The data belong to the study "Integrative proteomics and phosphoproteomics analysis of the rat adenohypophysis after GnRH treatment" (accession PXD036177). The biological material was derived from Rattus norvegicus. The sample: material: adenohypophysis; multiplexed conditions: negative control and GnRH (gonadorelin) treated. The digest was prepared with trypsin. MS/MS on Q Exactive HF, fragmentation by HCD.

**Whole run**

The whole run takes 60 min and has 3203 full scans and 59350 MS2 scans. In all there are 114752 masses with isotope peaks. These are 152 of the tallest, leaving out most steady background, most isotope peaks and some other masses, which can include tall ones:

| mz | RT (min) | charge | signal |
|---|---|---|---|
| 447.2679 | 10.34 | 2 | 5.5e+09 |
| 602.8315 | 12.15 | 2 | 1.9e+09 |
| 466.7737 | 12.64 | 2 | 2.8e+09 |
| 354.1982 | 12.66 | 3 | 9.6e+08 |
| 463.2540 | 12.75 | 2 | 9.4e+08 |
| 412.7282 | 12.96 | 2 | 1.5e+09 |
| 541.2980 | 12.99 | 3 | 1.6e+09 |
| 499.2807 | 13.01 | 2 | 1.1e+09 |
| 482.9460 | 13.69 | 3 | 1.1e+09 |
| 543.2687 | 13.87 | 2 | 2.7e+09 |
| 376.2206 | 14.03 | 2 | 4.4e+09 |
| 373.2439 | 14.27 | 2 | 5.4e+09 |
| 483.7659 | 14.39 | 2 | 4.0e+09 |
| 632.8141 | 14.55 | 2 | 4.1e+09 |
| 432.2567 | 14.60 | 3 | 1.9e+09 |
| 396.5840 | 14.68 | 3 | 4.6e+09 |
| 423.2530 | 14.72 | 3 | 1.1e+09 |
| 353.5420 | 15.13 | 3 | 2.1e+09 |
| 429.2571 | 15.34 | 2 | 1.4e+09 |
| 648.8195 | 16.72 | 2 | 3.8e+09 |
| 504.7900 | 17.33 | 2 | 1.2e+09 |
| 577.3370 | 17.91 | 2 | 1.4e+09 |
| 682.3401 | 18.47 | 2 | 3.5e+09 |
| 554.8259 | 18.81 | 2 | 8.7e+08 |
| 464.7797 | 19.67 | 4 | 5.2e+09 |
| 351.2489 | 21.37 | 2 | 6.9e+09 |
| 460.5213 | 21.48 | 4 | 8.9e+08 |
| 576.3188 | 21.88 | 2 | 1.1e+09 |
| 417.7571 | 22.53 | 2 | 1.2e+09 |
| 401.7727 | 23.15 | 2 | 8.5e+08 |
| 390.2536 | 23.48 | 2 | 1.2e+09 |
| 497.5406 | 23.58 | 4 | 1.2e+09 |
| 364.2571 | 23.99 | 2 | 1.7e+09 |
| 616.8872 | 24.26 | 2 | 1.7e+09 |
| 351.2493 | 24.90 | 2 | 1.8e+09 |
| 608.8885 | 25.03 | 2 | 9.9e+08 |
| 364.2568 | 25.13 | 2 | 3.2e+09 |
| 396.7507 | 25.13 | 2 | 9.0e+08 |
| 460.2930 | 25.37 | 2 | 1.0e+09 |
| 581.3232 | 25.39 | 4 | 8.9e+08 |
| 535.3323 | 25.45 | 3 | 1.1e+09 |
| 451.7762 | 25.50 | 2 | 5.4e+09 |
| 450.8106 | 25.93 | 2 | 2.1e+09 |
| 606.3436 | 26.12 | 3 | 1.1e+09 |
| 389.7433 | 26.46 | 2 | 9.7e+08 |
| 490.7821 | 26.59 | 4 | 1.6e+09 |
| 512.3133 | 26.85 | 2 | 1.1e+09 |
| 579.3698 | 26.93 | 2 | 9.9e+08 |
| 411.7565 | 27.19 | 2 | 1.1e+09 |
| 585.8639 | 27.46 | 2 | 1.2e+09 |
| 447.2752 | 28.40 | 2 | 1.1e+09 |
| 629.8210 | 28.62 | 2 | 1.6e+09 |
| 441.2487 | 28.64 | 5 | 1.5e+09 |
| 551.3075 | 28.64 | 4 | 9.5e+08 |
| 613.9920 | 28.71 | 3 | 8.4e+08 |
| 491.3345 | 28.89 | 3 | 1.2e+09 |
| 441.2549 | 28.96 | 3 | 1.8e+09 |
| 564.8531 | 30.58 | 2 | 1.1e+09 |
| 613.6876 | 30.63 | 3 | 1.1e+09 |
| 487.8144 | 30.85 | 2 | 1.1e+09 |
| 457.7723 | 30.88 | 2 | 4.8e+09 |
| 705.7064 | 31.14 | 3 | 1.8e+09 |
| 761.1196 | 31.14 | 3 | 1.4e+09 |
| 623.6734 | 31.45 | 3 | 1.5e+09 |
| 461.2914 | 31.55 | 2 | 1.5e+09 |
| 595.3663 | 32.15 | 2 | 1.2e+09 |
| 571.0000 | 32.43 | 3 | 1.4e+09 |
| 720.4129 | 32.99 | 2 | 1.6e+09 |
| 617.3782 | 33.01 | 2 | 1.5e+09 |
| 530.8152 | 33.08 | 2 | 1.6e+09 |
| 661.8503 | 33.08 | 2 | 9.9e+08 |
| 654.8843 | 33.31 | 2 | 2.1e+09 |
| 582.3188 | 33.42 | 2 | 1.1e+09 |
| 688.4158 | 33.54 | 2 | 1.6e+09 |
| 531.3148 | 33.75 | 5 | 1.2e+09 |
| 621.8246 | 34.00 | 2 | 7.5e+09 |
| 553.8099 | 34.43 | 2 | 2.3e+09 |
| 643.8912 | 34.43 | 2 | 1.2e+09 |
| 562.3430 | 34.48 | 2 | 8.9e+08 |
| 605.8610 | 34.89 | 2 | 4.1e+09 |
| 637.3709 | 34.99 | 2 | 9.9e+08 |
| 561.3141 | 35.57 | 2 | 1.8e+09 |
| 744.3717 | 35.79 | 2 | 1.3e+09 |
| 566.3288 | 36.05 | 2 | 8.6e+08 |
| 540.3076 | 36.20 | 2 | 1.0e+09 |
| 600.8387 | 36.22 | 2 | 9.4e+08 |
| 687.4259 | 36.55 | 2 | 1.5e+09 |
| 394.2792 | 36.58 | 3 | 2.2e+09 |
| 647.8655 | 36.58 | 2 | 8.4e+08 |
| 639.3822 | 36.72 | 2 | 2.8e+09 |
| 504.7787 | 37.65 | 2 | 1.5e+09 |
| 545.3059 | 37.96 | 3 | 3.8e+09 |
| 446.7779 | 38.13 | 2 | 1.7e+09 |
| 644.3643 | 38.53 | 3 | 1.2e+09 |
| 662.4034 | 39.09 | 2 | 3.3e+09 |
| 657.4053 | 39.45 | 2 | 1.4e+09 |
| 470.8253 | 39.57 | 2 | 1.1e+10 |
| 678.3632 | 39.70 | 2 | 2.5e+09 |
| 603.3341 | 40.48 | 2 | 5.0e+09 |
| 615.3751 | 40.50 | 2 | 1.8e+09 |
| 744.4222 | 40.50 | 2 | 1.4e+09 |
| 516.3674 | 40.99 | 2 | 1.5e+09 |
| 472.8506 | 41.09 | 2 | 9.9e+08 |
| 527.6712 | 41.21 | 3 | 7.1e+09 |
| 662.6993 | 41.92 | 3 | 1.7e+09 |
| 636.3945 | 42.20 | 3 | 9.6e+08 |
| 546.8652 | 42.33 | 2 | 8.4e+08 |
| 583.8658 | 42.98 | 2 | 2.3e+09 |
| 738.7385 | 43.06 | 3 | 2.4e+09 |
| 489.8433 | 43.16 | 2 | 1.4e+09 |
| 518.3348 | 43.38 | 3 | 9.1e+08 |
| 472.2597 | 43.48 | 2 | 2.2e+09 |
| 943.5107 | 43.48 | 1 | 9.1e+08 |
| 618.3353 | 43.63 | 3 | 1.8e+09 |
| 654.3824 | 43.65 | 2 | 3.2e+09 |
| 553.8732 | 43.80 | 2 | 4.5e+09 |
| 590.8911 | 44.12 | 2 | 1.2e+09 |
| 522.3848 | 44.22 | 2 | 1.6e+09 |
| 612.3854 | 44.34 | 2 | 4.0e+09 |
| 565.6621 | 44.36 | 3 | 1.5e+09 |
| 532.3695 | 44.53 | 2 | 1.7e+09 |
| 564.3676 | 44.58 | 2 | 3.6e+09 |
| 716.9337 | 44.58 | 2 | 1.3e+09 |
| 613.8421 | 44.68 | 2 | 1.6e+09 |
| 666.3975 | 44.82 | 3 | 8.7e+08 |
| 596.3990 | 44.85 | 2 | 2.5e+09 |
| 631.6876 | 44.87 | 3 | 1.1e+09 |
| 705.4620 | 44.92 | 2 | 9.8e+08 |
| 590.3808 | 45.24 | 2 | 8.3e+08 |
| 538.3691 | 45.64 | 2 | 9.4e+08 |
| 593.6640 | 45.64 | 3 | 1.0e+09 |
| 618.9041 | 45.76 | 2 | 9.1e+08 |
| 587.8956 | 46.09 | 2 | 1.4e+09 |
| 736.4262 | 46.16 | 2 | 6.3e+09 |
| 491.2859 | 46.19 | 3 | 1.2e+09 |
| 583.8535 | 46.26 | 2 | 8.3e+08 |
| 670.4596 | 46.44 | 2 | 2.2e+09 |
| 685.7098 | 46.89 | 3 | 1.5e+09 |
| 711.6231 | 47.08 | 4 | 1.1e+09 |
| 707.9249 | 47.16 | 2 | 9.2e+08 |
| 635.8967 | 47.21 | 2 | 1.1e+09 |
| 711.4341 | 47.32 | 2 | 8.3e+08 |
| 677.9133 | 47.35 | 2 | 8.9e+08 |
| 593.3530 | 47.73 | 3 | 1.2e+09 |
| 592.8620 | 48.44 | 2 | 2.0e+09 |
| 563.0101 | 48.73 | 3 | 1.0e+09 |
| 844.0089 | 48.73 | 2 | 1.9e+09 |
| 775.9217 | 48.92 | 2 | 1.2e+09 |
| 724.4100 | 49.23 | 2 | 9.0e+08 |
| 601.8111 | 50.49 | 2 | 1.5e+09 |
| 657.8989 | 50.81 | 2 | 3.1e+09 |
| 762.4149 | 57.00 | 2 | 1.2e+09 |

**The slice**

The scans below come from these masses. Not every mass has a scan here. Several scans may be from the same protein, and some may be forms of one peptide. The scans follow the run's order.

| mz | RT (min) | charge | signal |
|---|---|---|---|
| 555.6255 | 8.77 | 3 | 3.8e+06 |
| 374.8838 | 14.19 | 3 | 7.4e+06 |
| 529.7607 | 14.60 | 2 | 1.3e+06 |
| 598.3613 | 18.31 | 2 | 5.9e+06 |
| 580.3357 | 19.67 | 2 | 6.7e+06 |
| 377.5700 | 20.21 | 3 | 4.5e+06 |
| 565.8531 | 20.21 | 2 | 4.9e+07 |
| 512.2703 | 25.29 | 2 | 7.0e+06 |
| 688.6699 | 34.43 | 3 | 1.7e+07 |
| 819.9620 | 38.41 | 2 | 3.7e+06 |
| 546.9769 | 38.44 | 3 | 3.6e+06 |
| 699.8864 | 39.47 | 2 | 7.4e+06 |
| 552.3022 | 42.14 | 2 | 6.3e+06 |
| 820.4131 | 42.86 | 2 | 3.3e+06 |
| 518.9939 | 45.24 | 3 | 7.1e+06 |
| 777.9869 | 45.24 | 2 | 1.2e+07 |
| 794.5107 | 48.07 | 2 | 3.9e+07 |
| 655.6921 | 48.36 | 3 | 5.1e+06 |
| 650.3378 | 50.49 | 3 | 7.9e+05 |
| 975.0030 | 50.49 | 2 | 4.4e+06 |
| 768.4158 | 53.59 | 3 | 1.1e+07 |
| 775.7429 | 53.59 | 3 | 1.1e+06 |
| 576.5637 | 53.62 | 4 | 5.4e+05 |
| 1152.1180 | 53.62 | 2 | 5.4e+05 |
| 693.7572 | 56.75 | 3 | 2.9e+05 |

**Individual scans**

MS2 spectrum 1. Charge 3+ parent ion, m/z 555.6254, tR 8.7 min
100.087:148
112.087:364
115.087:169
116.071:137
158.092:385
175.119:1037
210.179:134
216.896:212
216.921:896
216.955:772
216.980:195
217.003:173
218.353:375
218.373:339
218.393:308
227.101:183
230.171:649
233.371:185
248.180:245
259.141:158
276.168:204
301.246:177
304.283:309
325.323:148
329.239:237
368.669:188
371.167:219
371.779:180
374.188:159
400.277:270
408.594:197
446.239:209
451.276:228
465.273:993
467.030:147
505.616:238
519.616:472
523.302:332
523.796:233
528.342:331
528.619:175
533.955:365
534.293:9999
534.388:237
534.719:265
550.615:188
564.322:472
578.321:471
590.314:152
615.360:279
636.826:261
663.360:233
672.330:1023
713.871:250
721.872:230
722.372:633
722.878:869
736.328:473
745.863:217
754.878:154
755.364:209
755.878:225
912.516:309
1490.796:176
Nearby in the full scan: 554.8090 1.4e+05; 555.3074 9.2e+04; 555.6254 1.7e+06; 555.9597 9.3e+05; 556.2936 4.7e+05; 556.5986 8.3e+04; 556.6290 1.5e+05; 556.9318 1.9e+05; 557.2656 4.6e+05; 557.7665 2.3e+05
Assignment: [+229.1629]-VAQSTGRPEM[+15.9949]STR - 0.99
Peaks accounted for:
534.29	precursor-CH4SO(3+)
175.12	y1
672.33	y6-CH4SO
465.27	b7(2+)
230.17	intact tag
736.33	y6
578.32	b9(2+)
158.09	y1-NH3
112.09	imm. R-NH3
912.52	b7-NH3
400.28	b2
329.24	b1
446.24	y4-CH4SO
276.17	y2
368.67	y6(2+)
301.25	a1
259.14	y2-NH3

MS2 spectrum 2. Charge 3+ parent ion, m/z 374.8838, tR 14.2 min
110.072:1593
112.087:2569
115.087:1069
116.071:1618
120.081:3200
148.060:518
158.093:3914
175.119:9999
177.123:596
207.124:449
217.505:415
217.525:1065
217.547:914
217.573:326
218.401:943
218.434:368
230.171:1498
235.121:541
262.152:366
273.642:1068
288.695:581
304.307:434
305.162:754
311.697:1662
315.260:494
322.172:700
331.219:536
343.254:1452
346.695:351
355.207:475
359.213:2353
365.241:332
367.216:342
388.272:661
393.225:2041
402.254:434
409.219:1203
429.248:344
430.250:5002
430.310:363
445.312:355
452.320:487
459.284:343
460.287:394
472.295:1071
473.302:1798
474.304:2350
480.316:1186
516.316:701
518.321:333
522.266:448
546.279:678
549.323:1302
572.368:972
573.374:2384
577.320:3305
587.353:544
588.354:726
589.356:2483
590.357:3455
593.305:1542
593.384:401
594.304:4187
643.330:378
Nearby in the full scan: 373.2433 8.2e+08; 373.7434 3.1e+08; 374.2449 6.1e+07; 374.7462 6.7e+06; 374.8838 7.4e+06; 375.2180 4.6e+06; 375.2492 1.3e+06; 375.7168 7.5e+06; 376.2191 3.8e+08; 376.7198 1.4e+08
Assignment: [+229.1629]-LHPHFSR - 0.99
Peaks accounted for:
175.12	y1
158.09	y1-NH3
120.08	imm. F
112.09	imm. R-NH3
110.07	imm. H
230.17	intact tag
343.25	b1
409.22	y3
480.32	b2
273.64	y4(2+)
322.17	y5(2+)
546.28	y4
315.26	a1
452.32	a2
643.33	y5
262.15	y2

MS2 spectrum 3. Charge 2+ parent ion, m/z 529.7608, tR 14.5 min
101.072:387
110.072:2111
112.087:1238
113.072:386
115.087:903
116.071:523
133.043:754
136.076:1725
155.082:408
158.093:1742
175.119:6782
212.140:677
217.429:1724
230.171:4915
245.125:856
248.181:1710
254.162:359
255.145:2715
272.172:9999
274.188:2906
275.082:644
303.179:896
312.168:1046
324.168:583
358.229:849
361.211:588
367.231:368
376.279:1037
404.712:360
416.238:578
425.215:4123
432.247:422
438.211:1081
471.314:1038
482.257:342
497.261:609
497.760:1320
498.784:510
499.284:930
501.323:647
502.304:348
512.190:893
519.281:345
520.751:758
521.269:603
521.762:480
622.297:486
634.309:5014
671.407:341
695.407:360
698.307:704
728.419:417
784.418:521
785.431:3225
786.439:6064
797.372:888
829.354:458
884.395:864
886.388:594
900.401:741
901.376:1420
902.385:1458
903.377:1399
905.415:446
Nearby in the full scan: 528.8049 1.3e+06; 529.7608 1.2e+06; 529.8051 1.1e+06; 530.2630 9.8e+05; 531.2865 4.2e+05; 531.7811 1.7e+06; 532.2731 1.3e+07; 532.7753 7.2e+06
Assignment: [+229.1629]-MASDYSR - 0.98
Peaks accounted for:
175.12	y1
634.31	b4
230.17	intact tag
425.22	y3
158.09	y1-NH3
136.08	imm. Y
112.09	imm. R-NH3
797.37	b5
884.40	b6
245.13	y2-NH3
520.75	precursor-H2O(2+)
698.31	y6
361.21	b1
432.25	b2
519.28	b3

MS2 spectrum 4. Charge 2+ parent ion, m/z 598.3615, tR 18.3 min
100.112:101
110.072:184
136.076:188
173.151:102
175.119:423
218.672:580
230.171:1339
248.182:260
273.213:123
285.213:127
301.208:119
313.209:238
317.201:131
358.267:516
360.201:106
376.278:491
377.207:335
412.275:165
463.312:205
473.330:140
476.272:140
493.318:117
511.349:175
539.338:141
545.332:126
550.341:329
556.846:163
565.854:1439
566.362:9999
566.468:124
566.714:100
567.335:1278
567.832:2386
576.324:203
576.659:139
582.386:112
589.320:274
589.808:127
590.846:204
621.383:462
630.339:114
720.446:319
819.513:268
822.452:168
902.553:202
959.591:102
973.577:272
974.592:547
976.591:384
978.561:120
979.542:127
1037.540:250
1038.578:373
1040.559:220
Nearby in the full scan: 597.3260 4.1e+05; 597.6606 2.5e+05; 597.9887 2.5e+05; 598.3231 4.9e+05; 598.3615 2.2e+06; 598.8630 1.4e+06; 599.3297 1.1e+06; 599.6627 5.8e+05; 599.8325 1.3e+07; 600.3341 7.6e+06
Assignment: [+229.1629]-M[+15.9949]VVASSK[+229.1629] - 0.90
Peaks accounted for:
566.36	precursor-CH4SO(2+)
230.17	intact tag
358.27	y1-H2O
376.28	y1
621.38	y4
377.21	b1
550.34	y3
720.45	y5
819.51	y6
463.31	y2
511.35	b3-CH4SO
412.28	b2-CH4SO
476.27	b2
582.39	b4-CH4SO

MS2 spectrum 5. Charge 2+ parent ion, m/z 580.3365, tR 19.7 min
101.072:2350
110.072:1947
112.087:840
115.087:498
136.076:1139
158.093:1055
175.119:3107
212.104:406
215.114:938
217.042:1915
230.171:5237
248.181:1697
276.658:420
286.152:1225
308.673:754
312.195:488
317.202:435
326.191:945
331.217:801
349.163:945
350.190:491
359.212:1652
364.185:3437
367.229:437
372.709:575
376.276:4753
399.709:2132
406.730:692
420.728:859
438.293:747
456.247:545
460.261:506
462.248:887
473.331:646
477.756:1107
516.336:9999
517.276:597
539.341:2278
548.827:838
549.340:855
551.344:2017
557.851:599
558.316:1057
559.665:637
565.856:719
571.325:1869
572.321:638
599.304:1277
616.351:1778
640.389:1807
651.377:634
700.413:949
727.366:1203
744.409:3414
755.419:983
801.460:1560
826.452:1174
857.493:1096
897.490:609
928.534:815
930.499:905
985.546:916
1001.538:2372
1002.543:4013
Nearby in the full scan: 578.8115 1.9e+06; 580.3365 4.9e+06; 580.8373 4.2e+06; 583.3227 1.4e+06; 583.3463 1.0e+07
Assignment: [+229.1629]-ETGVQIAGR - 0.99
Peaks accounted for:
230.17	intact tag
744.41	b5
175.12	y1
101.07	imm. Q
571.33	precursor-H2O(2+)
616.35	b4
359.21	b1
801.46	y8
286.15	y3-NH3
857.49	b6
158.09	y1-NH3
700.41	y7
215.11	y2-NH3
985.55	b8
112.09	imm. R-NH3
928.53	b7
331.22	a1
517.28	b3
460.26	b2

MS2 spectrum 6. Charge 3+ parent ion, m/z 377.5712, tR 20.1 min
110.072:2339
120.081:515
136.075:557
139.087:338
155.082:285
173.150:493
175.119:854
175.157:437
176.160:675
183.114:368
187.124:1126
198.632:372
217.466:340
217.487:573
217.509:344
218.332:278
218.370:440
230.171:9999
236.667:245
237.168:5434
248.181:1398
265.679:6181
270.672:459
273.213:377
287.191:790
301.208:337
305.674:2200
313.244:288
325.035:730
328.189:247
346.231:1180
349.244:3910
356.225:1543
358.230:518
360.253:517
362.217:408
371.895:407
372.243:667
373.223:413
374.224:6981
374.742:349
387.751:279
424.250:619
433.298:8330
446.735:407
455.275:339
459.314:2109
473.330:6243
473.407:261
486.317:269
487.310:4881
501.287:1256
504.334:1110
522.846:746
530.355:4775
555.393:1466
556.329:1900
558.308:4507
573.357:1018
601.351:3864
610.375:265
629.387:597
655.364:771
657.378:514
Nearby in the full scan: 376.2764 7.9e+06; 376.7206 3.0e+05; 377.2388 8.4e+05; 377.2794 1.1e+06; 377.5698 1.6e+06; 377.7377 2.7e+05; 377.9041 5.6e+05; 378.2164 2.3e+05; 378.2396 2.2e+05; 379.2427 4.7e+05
Assignment: [+229.1629]-GSLNPGK[+229.1629] - 0.85
Peaks accounted for:
230.17	intact tag
433.30	y2
374.22	b2
265.68	y3(2+)
487.31	b3
530.36	y3
601.35	b4
459.31	a3
346.23	a2
573.36	a4
287.19	b1
371.90	precursor-NH3(3+)

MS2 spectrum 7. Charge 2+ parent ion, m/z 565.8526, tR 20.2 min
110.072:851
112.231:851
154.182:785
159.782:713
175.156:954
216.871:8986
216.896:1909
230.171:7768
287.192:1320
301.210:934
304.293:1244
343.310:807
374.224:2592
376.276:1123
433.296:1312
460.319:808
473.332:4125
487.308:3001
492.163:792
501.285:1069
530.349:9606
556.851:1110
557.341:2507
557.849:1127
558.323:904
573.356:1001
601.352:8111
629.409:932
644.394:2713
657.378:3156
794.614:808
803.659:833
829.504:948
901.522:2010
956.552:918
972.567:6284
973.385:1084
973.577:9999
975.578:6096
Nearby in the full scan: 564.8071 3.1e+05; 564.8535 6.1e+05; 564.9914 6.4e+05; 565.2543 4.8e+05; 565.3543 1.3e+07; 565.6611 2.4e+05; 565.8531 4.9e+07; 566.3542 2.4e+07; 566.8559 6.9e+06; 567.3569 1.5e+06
The same neutral mass as scan 6, at another charge and at about the same time. The peaks in common include scan 6's b1, b2, b3, b4, y2 and y3.
Assignment: [+229.1629]-GSLNPGK[+229.1629] - 0.99
Peaks accounted for:
530.35	y3
601.35	b4
230.17	intact tag
487.31	b3
644.39	y4
374.22	b2
557.34	precursor-NH3(2+)
287.19	b1
433.30	y2
376.28	y1
573.36	a4

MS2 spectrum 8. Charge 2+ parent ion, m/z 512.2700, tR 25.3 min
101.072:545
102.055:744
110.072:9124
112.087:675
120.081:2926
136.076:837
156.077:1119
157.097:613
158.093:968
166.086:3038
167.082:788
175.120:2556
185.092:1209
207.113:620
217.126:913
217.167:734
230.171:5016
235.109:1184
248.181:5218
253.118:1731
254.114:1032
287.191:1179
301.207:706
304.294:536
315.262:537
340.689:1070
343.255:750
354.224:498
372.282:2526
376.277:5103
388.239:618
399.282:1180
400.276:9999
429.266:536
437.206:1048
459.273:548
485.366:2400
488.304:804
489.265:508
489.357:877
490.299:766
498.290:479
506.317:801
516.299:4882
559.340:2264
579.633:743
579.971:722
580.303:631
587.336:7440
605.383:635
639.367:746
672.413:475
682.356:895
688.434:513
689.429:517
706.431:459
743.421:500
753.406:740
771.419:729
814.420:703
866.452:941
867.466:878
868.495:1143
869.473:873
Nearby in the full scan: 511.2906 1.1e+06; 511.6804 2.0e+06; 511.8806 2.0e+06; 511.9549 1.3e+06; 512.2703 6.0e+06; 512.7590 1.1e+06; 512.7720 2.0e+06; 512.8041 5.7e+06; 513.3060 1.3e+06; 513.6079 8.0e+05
Assignment: [+229.1629]-ASQAPSSF - 0.99
Peaks accounted for:
587.34	b4
230.17	intact tag
516.30	b3
166.09	y1
120.08	imm. F
559.34	a4
253.12	y2
235.11	y2-H2O
437.21	y4
488.30	a3
753.41	b6-H2O
771.42	b6
301.21	b1
388.24	b2
101.07	imm. Q
743.42	a6
498.29	b3-H2O

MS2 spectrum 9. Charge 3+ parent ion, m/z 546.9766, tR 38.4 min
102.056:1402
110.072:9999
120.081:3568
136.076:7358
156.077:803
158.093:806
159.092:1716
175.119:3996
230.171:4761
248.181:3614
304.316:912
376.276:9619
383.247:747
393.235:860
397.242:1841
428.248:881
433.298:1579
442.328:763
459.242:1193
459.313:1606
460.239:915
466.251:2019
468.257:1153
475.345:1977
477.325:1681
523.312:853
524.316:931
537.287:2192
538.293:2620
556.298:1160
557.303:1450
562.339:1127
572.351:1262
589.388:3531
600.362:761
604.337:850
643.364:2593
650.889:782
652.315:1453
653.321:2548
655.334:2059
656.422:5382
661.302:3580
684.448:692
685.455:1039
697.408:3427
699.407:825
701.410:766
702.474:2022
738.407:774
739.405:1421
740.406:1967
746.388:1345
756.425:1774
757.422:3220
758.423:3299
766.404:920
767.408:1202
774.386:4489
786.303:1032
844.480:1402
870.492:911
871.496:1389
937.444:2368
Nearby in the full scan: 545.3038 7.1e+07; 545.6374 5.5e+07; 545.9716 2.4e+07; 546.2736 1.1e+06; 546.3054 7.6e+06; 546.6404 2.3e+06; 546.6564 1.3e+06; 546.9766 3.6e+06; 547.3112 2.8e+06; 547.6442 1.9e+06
Assignment: [+229.1629]-DDSNLYINVK[+229.1629] - 0.99
Peaks accounted for:
376.28	y1
136.08	imm. Y
230.17	intact tag
774.39	b5
661.30	b4
589.39	y3
937.44	b6
702.47	y4
475.35	y2
746.39	a5
572.35	y3-NH3
685.46	y4-NH3

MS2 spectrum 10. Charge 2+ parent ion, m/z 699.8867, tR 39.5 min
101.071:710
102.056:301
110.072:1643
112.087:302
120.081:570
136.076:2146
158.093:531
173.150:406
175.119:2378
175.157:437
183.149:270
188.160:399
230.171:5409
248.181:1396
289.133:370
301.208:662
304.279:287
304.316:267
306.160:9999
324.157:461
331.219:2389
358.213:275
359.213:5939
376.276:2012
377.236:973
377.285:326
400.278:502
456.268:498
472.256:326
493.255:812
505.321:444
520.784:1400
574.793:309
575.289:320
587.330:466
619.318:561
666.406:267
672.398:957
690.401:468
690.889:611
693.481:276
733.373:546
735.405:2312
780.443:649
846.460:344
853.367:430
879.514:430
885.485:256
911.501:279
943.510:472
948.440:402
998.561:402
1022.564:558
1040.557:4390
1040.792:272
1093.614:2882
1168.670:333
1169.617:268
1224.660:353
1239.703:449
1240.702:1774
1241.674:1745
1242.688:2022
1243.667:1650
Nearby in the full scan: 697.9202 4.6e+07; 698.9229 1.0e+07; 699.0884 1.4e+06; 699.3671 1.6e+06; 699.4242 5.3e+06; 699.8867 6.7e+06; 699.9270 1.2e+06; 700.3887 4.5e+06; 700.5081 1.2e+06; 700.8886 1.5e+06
Assignment: [+229.1629]-EPPLGGVVDMR - 0.99
Peaks accounted for:
306.16	y2
359.21	b1
230.17	intact tag
1040.56	y10
1093.61	b9
331.22	a1
175.12	y1
520.78	y10(2+)
780.44	b6
690.89	precursor-H2O(2+)
619.32	y5
1022.56	y10-H2O
733.37	y7
158.09	y1-NH3
456.27	b2
943.51	y9
879.51	b7
289.13	y2-NH3
1224.66	b10
846.46	y8
472.26	y9(2+)
112.09	imm. R-NH3
102.06	imm. E
666.41	b4

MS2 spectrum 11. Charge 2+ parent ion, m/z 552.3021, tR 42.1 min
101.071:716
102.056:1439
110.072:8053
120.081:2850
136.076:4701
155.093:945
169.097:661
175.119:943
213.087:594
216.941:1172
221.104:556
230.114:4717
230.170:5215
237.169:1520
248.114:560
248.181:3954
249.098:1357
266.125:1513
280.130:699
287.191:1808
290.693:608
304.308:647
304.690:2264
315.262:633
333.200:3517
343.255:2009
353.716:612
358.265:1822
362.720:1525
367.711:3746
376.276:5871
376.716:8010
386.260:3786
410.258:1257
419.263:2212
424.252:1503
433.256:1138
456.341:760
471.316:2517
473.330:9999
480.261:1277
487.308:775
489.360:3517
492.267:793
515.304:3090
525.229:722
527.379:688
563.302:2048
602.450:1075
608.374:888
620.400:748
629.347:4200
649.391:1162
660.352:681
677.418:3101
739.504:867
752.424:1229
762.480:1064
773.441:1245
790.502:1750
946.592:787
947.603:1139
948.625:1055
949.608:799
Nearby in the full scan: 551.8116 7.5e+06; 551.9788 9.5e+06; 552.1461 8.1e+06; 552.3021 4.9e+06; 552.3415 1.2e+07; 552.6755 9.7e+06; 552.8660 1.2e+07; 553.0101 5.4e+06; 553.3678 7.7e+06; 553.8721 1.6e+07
Assignment: [+229.1629]-DFAPLTPN - 0.55
Peaks accounted for:
230.17	intact tag
230.11	y2
120.08	imm. F
563.30	b3
773.44	b5
492.27	b2
660.35	b4
213.09	y2-NH3

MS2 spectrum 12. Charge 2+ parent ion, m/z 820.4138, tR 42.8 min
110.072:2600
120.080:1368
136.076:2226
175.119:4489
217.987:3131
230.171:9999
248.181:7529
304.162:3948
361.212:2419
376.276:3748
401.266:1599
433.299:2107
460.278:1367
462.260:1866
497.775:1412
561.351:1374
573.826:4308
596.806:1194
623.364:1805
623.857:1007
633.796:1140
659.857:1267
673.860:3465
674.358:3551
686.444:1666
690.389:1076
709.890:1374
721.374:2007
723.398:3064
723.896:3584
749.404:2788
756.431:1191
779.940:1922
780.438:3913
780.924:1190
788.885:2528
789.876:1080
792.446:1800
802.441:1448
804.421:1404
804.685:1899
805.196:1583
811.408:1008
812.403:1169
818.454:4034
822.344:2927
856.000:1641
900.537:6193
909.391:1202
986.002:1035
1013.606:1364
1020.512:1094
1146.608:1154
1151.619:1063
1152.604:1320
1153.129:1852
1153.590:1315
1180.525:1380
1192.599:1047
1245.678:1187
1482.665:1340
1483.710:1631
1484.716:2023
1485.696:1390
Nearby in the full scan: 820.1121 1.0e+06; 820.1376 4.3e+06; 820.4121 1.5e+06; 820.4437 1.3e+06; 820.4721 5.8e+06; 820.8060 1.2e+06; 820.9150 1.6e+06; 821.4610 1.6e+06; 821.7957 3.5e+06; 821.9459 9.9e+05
Assignment: [+229.1629]-MVC[+57.0215]SDSPFAGALR - 0.90
Peaks accounted for:
230.17	intact tag
175.12	y1
818.45	y8
361.21	b1
120.08	imm. F
460.28	b2
909.39	b6
1020.51	y10
811.41	precursor-H2O(2+)

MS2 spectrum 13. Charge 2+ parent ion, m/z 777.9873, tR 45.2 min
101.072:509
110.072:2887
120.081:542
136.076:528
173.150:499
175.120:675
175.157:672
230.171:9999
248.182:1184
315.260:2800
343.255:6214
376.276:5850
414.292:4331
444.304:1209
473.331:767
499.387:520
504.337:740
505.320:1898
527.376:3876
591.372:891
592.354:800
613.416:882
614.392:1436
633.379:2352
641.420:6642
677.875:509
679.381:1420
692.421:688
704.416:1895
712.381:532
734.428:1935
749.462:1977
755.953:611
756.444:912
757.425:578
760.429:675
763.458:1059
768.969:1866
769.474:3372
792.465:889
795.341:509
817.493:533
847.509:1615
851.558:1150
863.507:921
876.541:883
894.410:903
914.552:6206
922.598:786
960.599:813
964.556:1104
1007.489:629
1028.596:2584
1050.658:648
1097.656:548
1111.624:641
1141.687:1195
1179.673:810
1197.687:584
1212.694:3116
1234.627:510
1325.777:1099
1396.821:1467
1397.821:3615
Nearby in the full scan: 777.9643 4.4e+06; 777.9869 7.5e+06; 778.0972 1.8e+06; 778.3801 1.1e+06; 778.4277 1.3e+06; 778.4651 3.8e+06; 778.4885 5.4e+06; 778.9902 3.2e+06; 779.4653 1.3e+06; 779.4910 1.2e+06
Assignment: [+229.1629]-LALNPLAQEK[+229.1629] - 0.99
Peaks accounted for:
230.17	intact tag
641.42	b4
343.26	b1
914.55	y6
376.28	y1
414.29	b2
527.38	b3
769.47	precursor-NH3(2+)
315.26	a1
1028.60	y7
633.38	y3
505.32	y2
704.42	y4
1141.69	y8
851.56	b6
922.60	b7
1050.66	b8
817.49	y5
499.39	a3
101.07	imm. Q
Likely interfering peptide: [+229.1629]-ITFTALSSEK[+229.1629], charge 2, m/z 777.96; its peaks: b2 444.30, b3 591.37, y3 592.35, y4 679.38, b4 692.42, b5 763.46, y5 792.47, y6 863.51, b6 876.54, y7 964.56, y8 1111.62

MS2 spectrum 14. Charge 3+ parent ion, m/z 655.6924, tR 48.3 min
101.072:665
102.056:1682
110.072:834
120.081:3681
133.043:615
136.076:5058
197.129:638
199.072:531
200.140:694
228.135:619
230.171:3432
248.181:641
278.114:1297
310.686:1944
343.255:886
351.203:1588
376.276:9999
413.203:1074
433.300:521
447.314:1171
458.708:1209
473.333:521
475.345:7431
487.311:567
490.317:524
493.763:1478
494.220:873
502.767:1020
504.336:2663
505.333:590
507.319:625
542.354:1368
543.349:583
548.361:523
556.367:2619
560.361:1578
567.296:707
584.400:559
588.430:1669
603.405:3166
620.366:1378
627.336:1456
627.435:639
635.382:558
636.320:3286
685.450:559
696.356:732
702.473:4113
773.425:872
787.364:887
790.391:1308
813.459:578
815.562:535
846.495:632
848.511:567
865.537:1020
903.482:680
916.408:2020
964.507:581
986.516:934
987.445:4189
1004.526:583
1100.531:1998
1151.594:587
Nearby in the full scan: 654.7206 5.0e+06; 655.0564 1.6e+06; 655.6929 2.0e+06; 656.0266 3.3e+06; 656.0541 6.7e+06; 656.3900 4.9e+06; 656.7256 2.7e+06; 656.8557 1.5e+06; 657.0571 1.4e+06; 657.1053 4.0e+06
Assignment: [+229.1629]-YYAC[+57.0215]EALYNIVK[+229.1629] - 0.99
Peaks accounted for:
376.28	y1
475.35	y2
136.08	imm. Y
987.45	b6
702.47	y4
230.17	intact tag
916.41	b5
1100.53	b7
102.06	imm. E
588.43	y3
627.34	b3
278.11	int YN
865.54	y5
787.36	b4
200.14	int NI-CO
228.14	int NI
133.04	imm. C(cam)
848.51	y5-NH3
685.45	y4-NH3
Likely interfering peptide: [+229.1629]-DYQPGITFIVVQK[+229.1629], charge 3, m/z 656.05; its peaks: y2 504.34, y3 603.41, b3 636.32, b5 790.39, y5 815.56, b6 903.48, b7 1004.53, b8 1151.59

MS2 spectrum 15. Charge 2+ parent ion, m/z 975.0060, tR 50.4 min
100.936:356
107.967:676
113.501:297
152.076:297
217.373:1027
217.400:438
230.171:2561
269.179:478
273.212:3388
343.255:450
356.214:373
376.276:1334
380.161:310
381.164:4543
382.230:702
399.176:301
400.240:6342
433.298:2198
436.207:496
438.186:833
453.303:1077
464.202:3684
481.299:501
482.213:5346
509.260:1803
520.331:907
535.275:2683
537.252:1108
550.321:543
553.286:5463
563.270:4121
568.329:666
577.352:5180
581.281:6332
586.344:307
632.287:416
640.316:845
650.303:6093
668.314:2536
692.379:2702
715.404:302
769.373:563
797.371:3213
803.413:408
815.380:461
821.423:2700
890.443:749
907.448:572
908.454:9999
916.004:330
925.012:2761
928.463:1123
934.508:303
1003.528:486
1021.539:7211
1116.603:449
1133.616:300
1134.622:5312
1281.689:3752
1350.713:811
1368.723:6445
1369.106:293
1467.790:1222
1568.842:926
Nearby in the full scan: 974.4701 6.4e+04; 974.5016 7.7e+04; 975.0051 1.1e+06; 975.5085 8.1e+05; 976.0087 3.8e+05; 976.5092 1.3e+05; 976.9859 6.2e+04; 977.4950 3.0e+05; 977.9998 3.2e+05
Assignment: [+229.1629]-C[+47.9847]TVSFLLSEDGSGK[+229.1629] - 0.90
Peaks accounted for:
908.45	y7
1021.54	y8
1368.72	y11
581.28	b3
650.30	b4-H2O
553.29	a3
482.21	b2
1134.62	y9
577.35	y4
381.16	b1
563.27	b3-H2O
1281.69	y10
464.20	b2-H2O
797.37	b5-H2O
692.38	y5
821.42	y6
230.17	intact tag
668.31	b4
433.30	y2
376.28	y1
1467.79	y12
928.46	b6
1568.84	y13
520.33	y3
640.32	a4
1350.71	y11-H2O
890.44	y7-H2O
1003.53	y8-H2O
815.38	b5
1116.60	y9-H2O
803.41	y6-H2O

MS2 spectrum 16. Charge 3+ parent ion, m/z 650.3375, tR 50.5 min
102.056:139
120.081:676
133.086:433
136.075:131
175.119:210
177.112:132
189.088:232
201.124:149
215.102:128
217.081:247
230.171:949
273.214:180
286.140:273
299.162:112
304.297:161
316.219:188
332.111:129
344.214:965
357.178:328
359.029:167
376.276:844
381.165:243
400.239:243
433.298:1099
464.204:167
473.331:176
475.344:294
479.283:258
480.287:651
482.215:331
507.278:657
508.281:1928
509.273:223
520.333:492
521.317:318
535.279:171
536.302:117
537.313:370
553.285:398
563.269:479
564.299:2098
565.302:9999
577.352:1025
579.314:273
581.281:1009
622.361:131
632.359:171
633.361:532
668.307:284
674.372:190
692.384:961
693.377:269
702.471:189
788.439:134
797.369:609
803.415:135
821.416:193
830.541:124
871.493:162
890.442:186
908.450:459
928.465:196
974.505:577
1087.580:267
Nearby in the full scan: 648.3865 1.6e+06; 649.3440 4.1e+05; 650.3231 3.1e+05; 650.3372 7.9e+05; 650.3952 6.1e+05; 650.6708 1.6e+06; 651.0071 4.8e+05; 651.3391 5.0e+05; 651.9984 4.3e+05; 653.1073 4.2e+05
The same neutral mass as scan 15, at another charge and at about the same time. The peaks in common include that scan's b6, y1, y2, y3, y4, y5, y6 and y7.
Assignment: [+229.1629]-C[+47.9847]TVSFLLSEDGSGK[+229.1629] - 0.90
Peaks accounted for:
433.30	y2
577.35	y4
581.28	b3
692.38	y5
230.17	intact tag
376.28	y1
120.08	imm. F
797.37	b5-H2O
520.33	y3
563.27	b3-H2O
908.45	y7
553.29	a3
482.22	b2
668.31	b4
381.17	b1
928.47	b6
821.42	y6
674.37	y5-H2O
890.44	y7-H2O
464.20	b2-H2O
102.06	imm. E
803.42	y6-H2O
332.11	int SED

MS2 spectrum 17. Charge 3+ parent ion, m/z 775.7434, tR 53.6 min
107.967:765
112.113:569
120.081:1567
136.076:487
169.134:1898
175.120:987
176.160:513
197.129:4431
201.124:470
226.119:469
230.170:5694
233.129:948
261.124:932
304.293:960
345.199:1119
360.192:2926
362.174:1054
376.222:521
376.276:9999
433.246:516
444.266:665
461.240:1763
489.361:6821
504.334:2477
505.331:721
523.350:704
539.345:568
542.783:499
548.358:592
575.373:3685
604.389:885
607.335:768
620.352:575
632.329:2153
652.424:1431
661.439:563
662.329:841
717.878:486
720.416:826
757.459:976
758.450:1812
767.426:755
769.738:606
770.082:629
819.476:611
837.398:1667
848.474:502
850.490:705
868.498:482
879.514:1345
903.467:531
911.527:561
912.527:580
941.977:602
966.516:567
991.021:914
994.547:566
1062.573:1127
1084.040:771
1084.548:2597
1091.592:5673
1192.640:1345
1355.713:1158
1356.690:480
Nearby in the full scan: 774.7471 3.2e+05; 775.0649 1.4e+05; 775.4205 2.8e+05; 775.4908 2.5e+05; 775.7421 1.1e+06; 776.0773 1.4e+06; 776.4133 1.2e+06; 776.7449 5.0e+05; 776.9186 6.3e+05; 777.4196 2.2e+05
Assignment: [+229.1629]-DVYIVQDLMETDLYK[+229.1629] plus a sodium ion in place of a proton (+21.982 Da), site not determined - 0.90
Peaks accounted for:
376.28	y1
230.17	intact tag
1084.55	b7
652.42	y3
345.20	b1
991.02	y14(2+)
720.42	b4
607.34	b3
850.49	y5-H2O
444.27	b2
819.48	b5
769.74	precursor-H2O(3+)
539.35	y2
376.22	int VYI
136.08	imm. Y
868.50	y5

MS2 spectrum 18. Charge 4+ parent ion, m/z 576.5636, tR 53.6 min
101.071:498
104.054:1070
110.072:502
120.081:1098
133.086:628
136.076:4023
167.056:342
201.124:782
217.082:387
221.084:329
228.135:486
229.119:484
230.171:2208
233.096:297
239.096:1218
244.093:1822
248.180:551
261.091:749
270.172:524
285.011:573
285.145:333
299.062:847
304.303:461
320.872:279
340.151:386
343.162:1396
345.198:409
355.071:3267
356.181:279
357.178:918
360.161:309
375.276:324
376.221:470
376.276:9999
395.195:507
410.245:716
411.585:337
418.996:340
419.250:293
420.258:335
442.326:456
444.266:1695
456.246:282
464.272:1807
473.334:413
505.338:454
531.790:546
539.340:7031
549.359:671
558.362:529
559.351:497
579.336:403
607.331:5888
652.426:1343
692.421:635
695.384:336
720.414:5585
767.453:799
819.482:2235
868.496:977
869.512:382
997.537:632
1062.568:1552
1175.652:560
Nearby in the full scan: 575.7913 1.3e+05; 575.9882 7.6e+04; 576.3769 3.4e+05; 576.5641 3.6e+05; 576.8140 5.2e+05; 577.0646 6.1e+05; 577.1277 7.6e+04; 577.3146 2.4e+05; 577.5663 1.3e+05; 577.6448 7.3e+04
Against scan 17, the neutral mass is about 21.98 Da lighter. Shared peaks include that scan's b2, b3, b4, b5, y1, y2, y3 and y5. Shifted by that mass: that scan's b7 to 1062.57.
Assignment: [+229.1629]-DVYIVQDLMETDLYK[+229.1629] - 0.99
Peaks accounted for:
376.28	y1
539.34	y2
607.33	b3
720.41	b4
136.08	imm. Y
819.48	b5
230.17	intact tag
244.09	int QD
444.27	b2
1062.57	b7
343.16	int VQD
652.43	y3
104.05	imm. M
868.50	y5
357.18	int QDL
767.45	y4
201.12	int DL-CO
261.09	int ME
692.42	a4
997.54	y6
1175.65	b8
270.17	y2(2+)
101.07	imm. Q
228.14	int VQ
229.12	int DL
376.22	int VYI
345.20	b1
579.34	a3
217.08	int TD
360.16	int DLM
233.10	int ME-CO
456.25	int IVQD

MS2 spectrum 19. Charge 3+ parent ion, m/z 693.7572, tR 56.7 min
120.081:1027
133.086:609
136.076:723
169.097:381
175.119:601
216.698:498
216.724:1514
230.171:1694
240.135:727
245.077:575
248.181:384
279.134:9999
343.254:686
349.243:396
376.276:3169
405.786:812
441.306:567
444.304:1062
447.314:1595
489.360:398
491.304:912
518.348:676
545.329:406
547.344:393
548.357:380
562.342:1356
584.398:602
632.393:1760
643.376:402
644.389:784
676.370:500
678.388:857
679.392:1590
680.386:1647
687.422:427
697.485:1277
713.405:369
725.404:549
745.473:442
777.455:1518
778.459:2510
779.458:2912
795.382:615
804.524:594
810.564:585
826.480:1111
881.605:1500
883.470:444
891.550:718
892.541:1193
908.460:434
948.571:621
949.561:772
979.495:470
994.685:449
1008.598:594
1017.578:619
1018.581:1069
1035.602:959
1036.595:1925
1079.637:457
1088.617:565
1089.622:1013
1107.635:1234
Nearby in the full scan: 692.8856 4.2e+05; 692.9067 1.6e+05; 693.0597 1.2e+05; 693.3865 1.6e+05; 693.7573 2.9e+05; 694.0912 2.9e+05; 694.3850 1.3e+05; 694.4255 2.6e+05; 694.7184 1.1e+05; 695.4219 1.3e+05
Assignment: [+229.1629]-LLQILAITTGTYADK[+229.1629] - 0.99
Peaks accounted for:
376.28	y1
230.17	intact tag
881.61	b6
562.34	y3
697.49	b4
491.30	y2
136.08	imm. Y
343.25	b1
584.40	b3
810.56	b5
725.40	y4
994.69	b7
883.47	y6

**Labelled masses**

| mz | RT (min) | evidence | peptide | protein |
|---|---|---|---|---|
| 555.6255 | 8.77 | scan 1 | [+229.1629]-VAQSTGRPEM[+15.9949]STR | Igtp |
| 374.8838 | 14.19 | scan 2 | [+229.1629]-LHPHFSR | Hk1 (or a close relative) |
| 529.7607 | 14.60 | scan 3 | [+229.1629]-MASDYSR | Herc1 |
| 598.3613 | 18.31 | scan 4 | [+229.1629]-M[+15.9949]VVASSK[+229.1629] | Mthfd1 |
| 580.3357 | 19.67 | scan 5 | [+229.1629]-ETGVQIAGR | Mthfd1 |
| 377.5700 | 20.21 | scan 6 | [+229.1629]-GSLNPGK[+229.1629] | Hk1 (or a close relative) |
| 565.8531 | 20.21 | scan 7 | [+229.1629]-GSLNPGK[+229.1629] | Hk1 (or a close relative) |
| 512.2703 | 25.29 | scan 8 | [+229.1629]-ASQAPSSF | Mthfd1 |
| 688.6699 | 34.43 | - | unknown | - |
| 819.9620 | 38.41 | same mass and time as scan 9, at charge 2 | [+229.1629]-DDSNLYINVK[+229.1629] | Mthfd1 |
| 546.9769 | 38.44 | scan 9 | [+229.1629]-DDSNLYINVK[+229.1629] | Mthfd1 |
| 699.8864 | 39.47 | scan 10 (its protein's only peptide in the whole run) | [+229.1629]-EPPLGGVVDMR | Shc1 (rests on one peptide) |
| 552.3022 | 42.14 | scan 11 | [+229.1629]-DFAPLTPN (uncertain) | Vac14, if the peptide is right |
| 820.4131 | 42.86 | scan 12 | [+229.1629]-MVC[+57.0215]SDSPFAGALR | Herc1 |
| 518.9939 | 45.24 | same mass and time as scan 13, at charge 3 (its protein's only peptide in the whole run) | [+229.1629]-LALNPLAQEK[+229.1629] | Pde12 (rests on one peptide) |
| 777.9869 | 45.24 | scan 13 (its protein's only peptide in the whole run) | [+229.1629]-LALNPLAQEK[+229.1629] | Pde12 (rests on one peptide) |
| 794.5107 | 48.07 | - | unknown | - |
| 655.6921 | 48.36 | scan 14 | [+229.1629]-YYAC[+57.0215]EALYNIVK[+229.1629] | Vac14 |
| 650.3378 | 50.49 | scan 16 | [+229.1629]-C[+47.9847]TVSFLLSEDGSGK[+229.1629] | Hk1 |
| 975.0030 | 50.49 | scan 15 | [+229.1629]-C[+47.9847]TVSFLLSEDGSGK[+229.1629] | Hk1 |
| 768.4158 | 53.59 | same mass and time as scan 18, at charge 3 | [+229.1629]-DVYIVQDLMETDLYK[+229.1629] | Mapk3 (or a close relative) |
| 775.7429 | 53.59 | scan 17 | [+229.1629]-DVYIVQDLMETDLYK[+229.1629] + a sodium ion in place of a proton (+21.982 Da) (site open) | Mapk3 (or a close relative) |
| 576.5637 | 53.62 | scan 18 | [+229.1629]-DVYIVQDLMETDLYK[+229.1629] | Mapk3 (or a close relative) |
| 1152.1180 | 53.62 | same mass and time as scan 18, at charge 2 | [+229.1629]-DVYIVQDLMETDLYK[+229.1629] | Mapk3 (or a close relative) |
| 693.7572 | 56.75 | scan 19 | [+229.1629]-LLQILAITTGTYADK[+229.1629] | Herc1 |

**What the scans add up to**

- Scans 2, 6, 7, 15 and 16: 3 peptides of Hexokinase-1 (Hk1, P05708). These scans cover residues 284-290, 867-873 and 886-899 of its 918 residues. 2 of the peptides could also come from a close relative.
- Scans 3, 12 and 19: 3 peptides of HECT and RLD domain containing E3 ubiquitin protein ligase family member 1 (Herc1, A0A0G2JTT6). These scans cover residues 92-104, 346-352 and 1818-1832 of its 4869 residues.
- Scans 4, 5, 8 and 9: 4 peptides of C-1-tetrahydrofolate synthase, cytoplasmic (Mthfd1, P27653). These scans cover residues 47-56, 158-166, 589-595 and 805-812 of its 935 residues.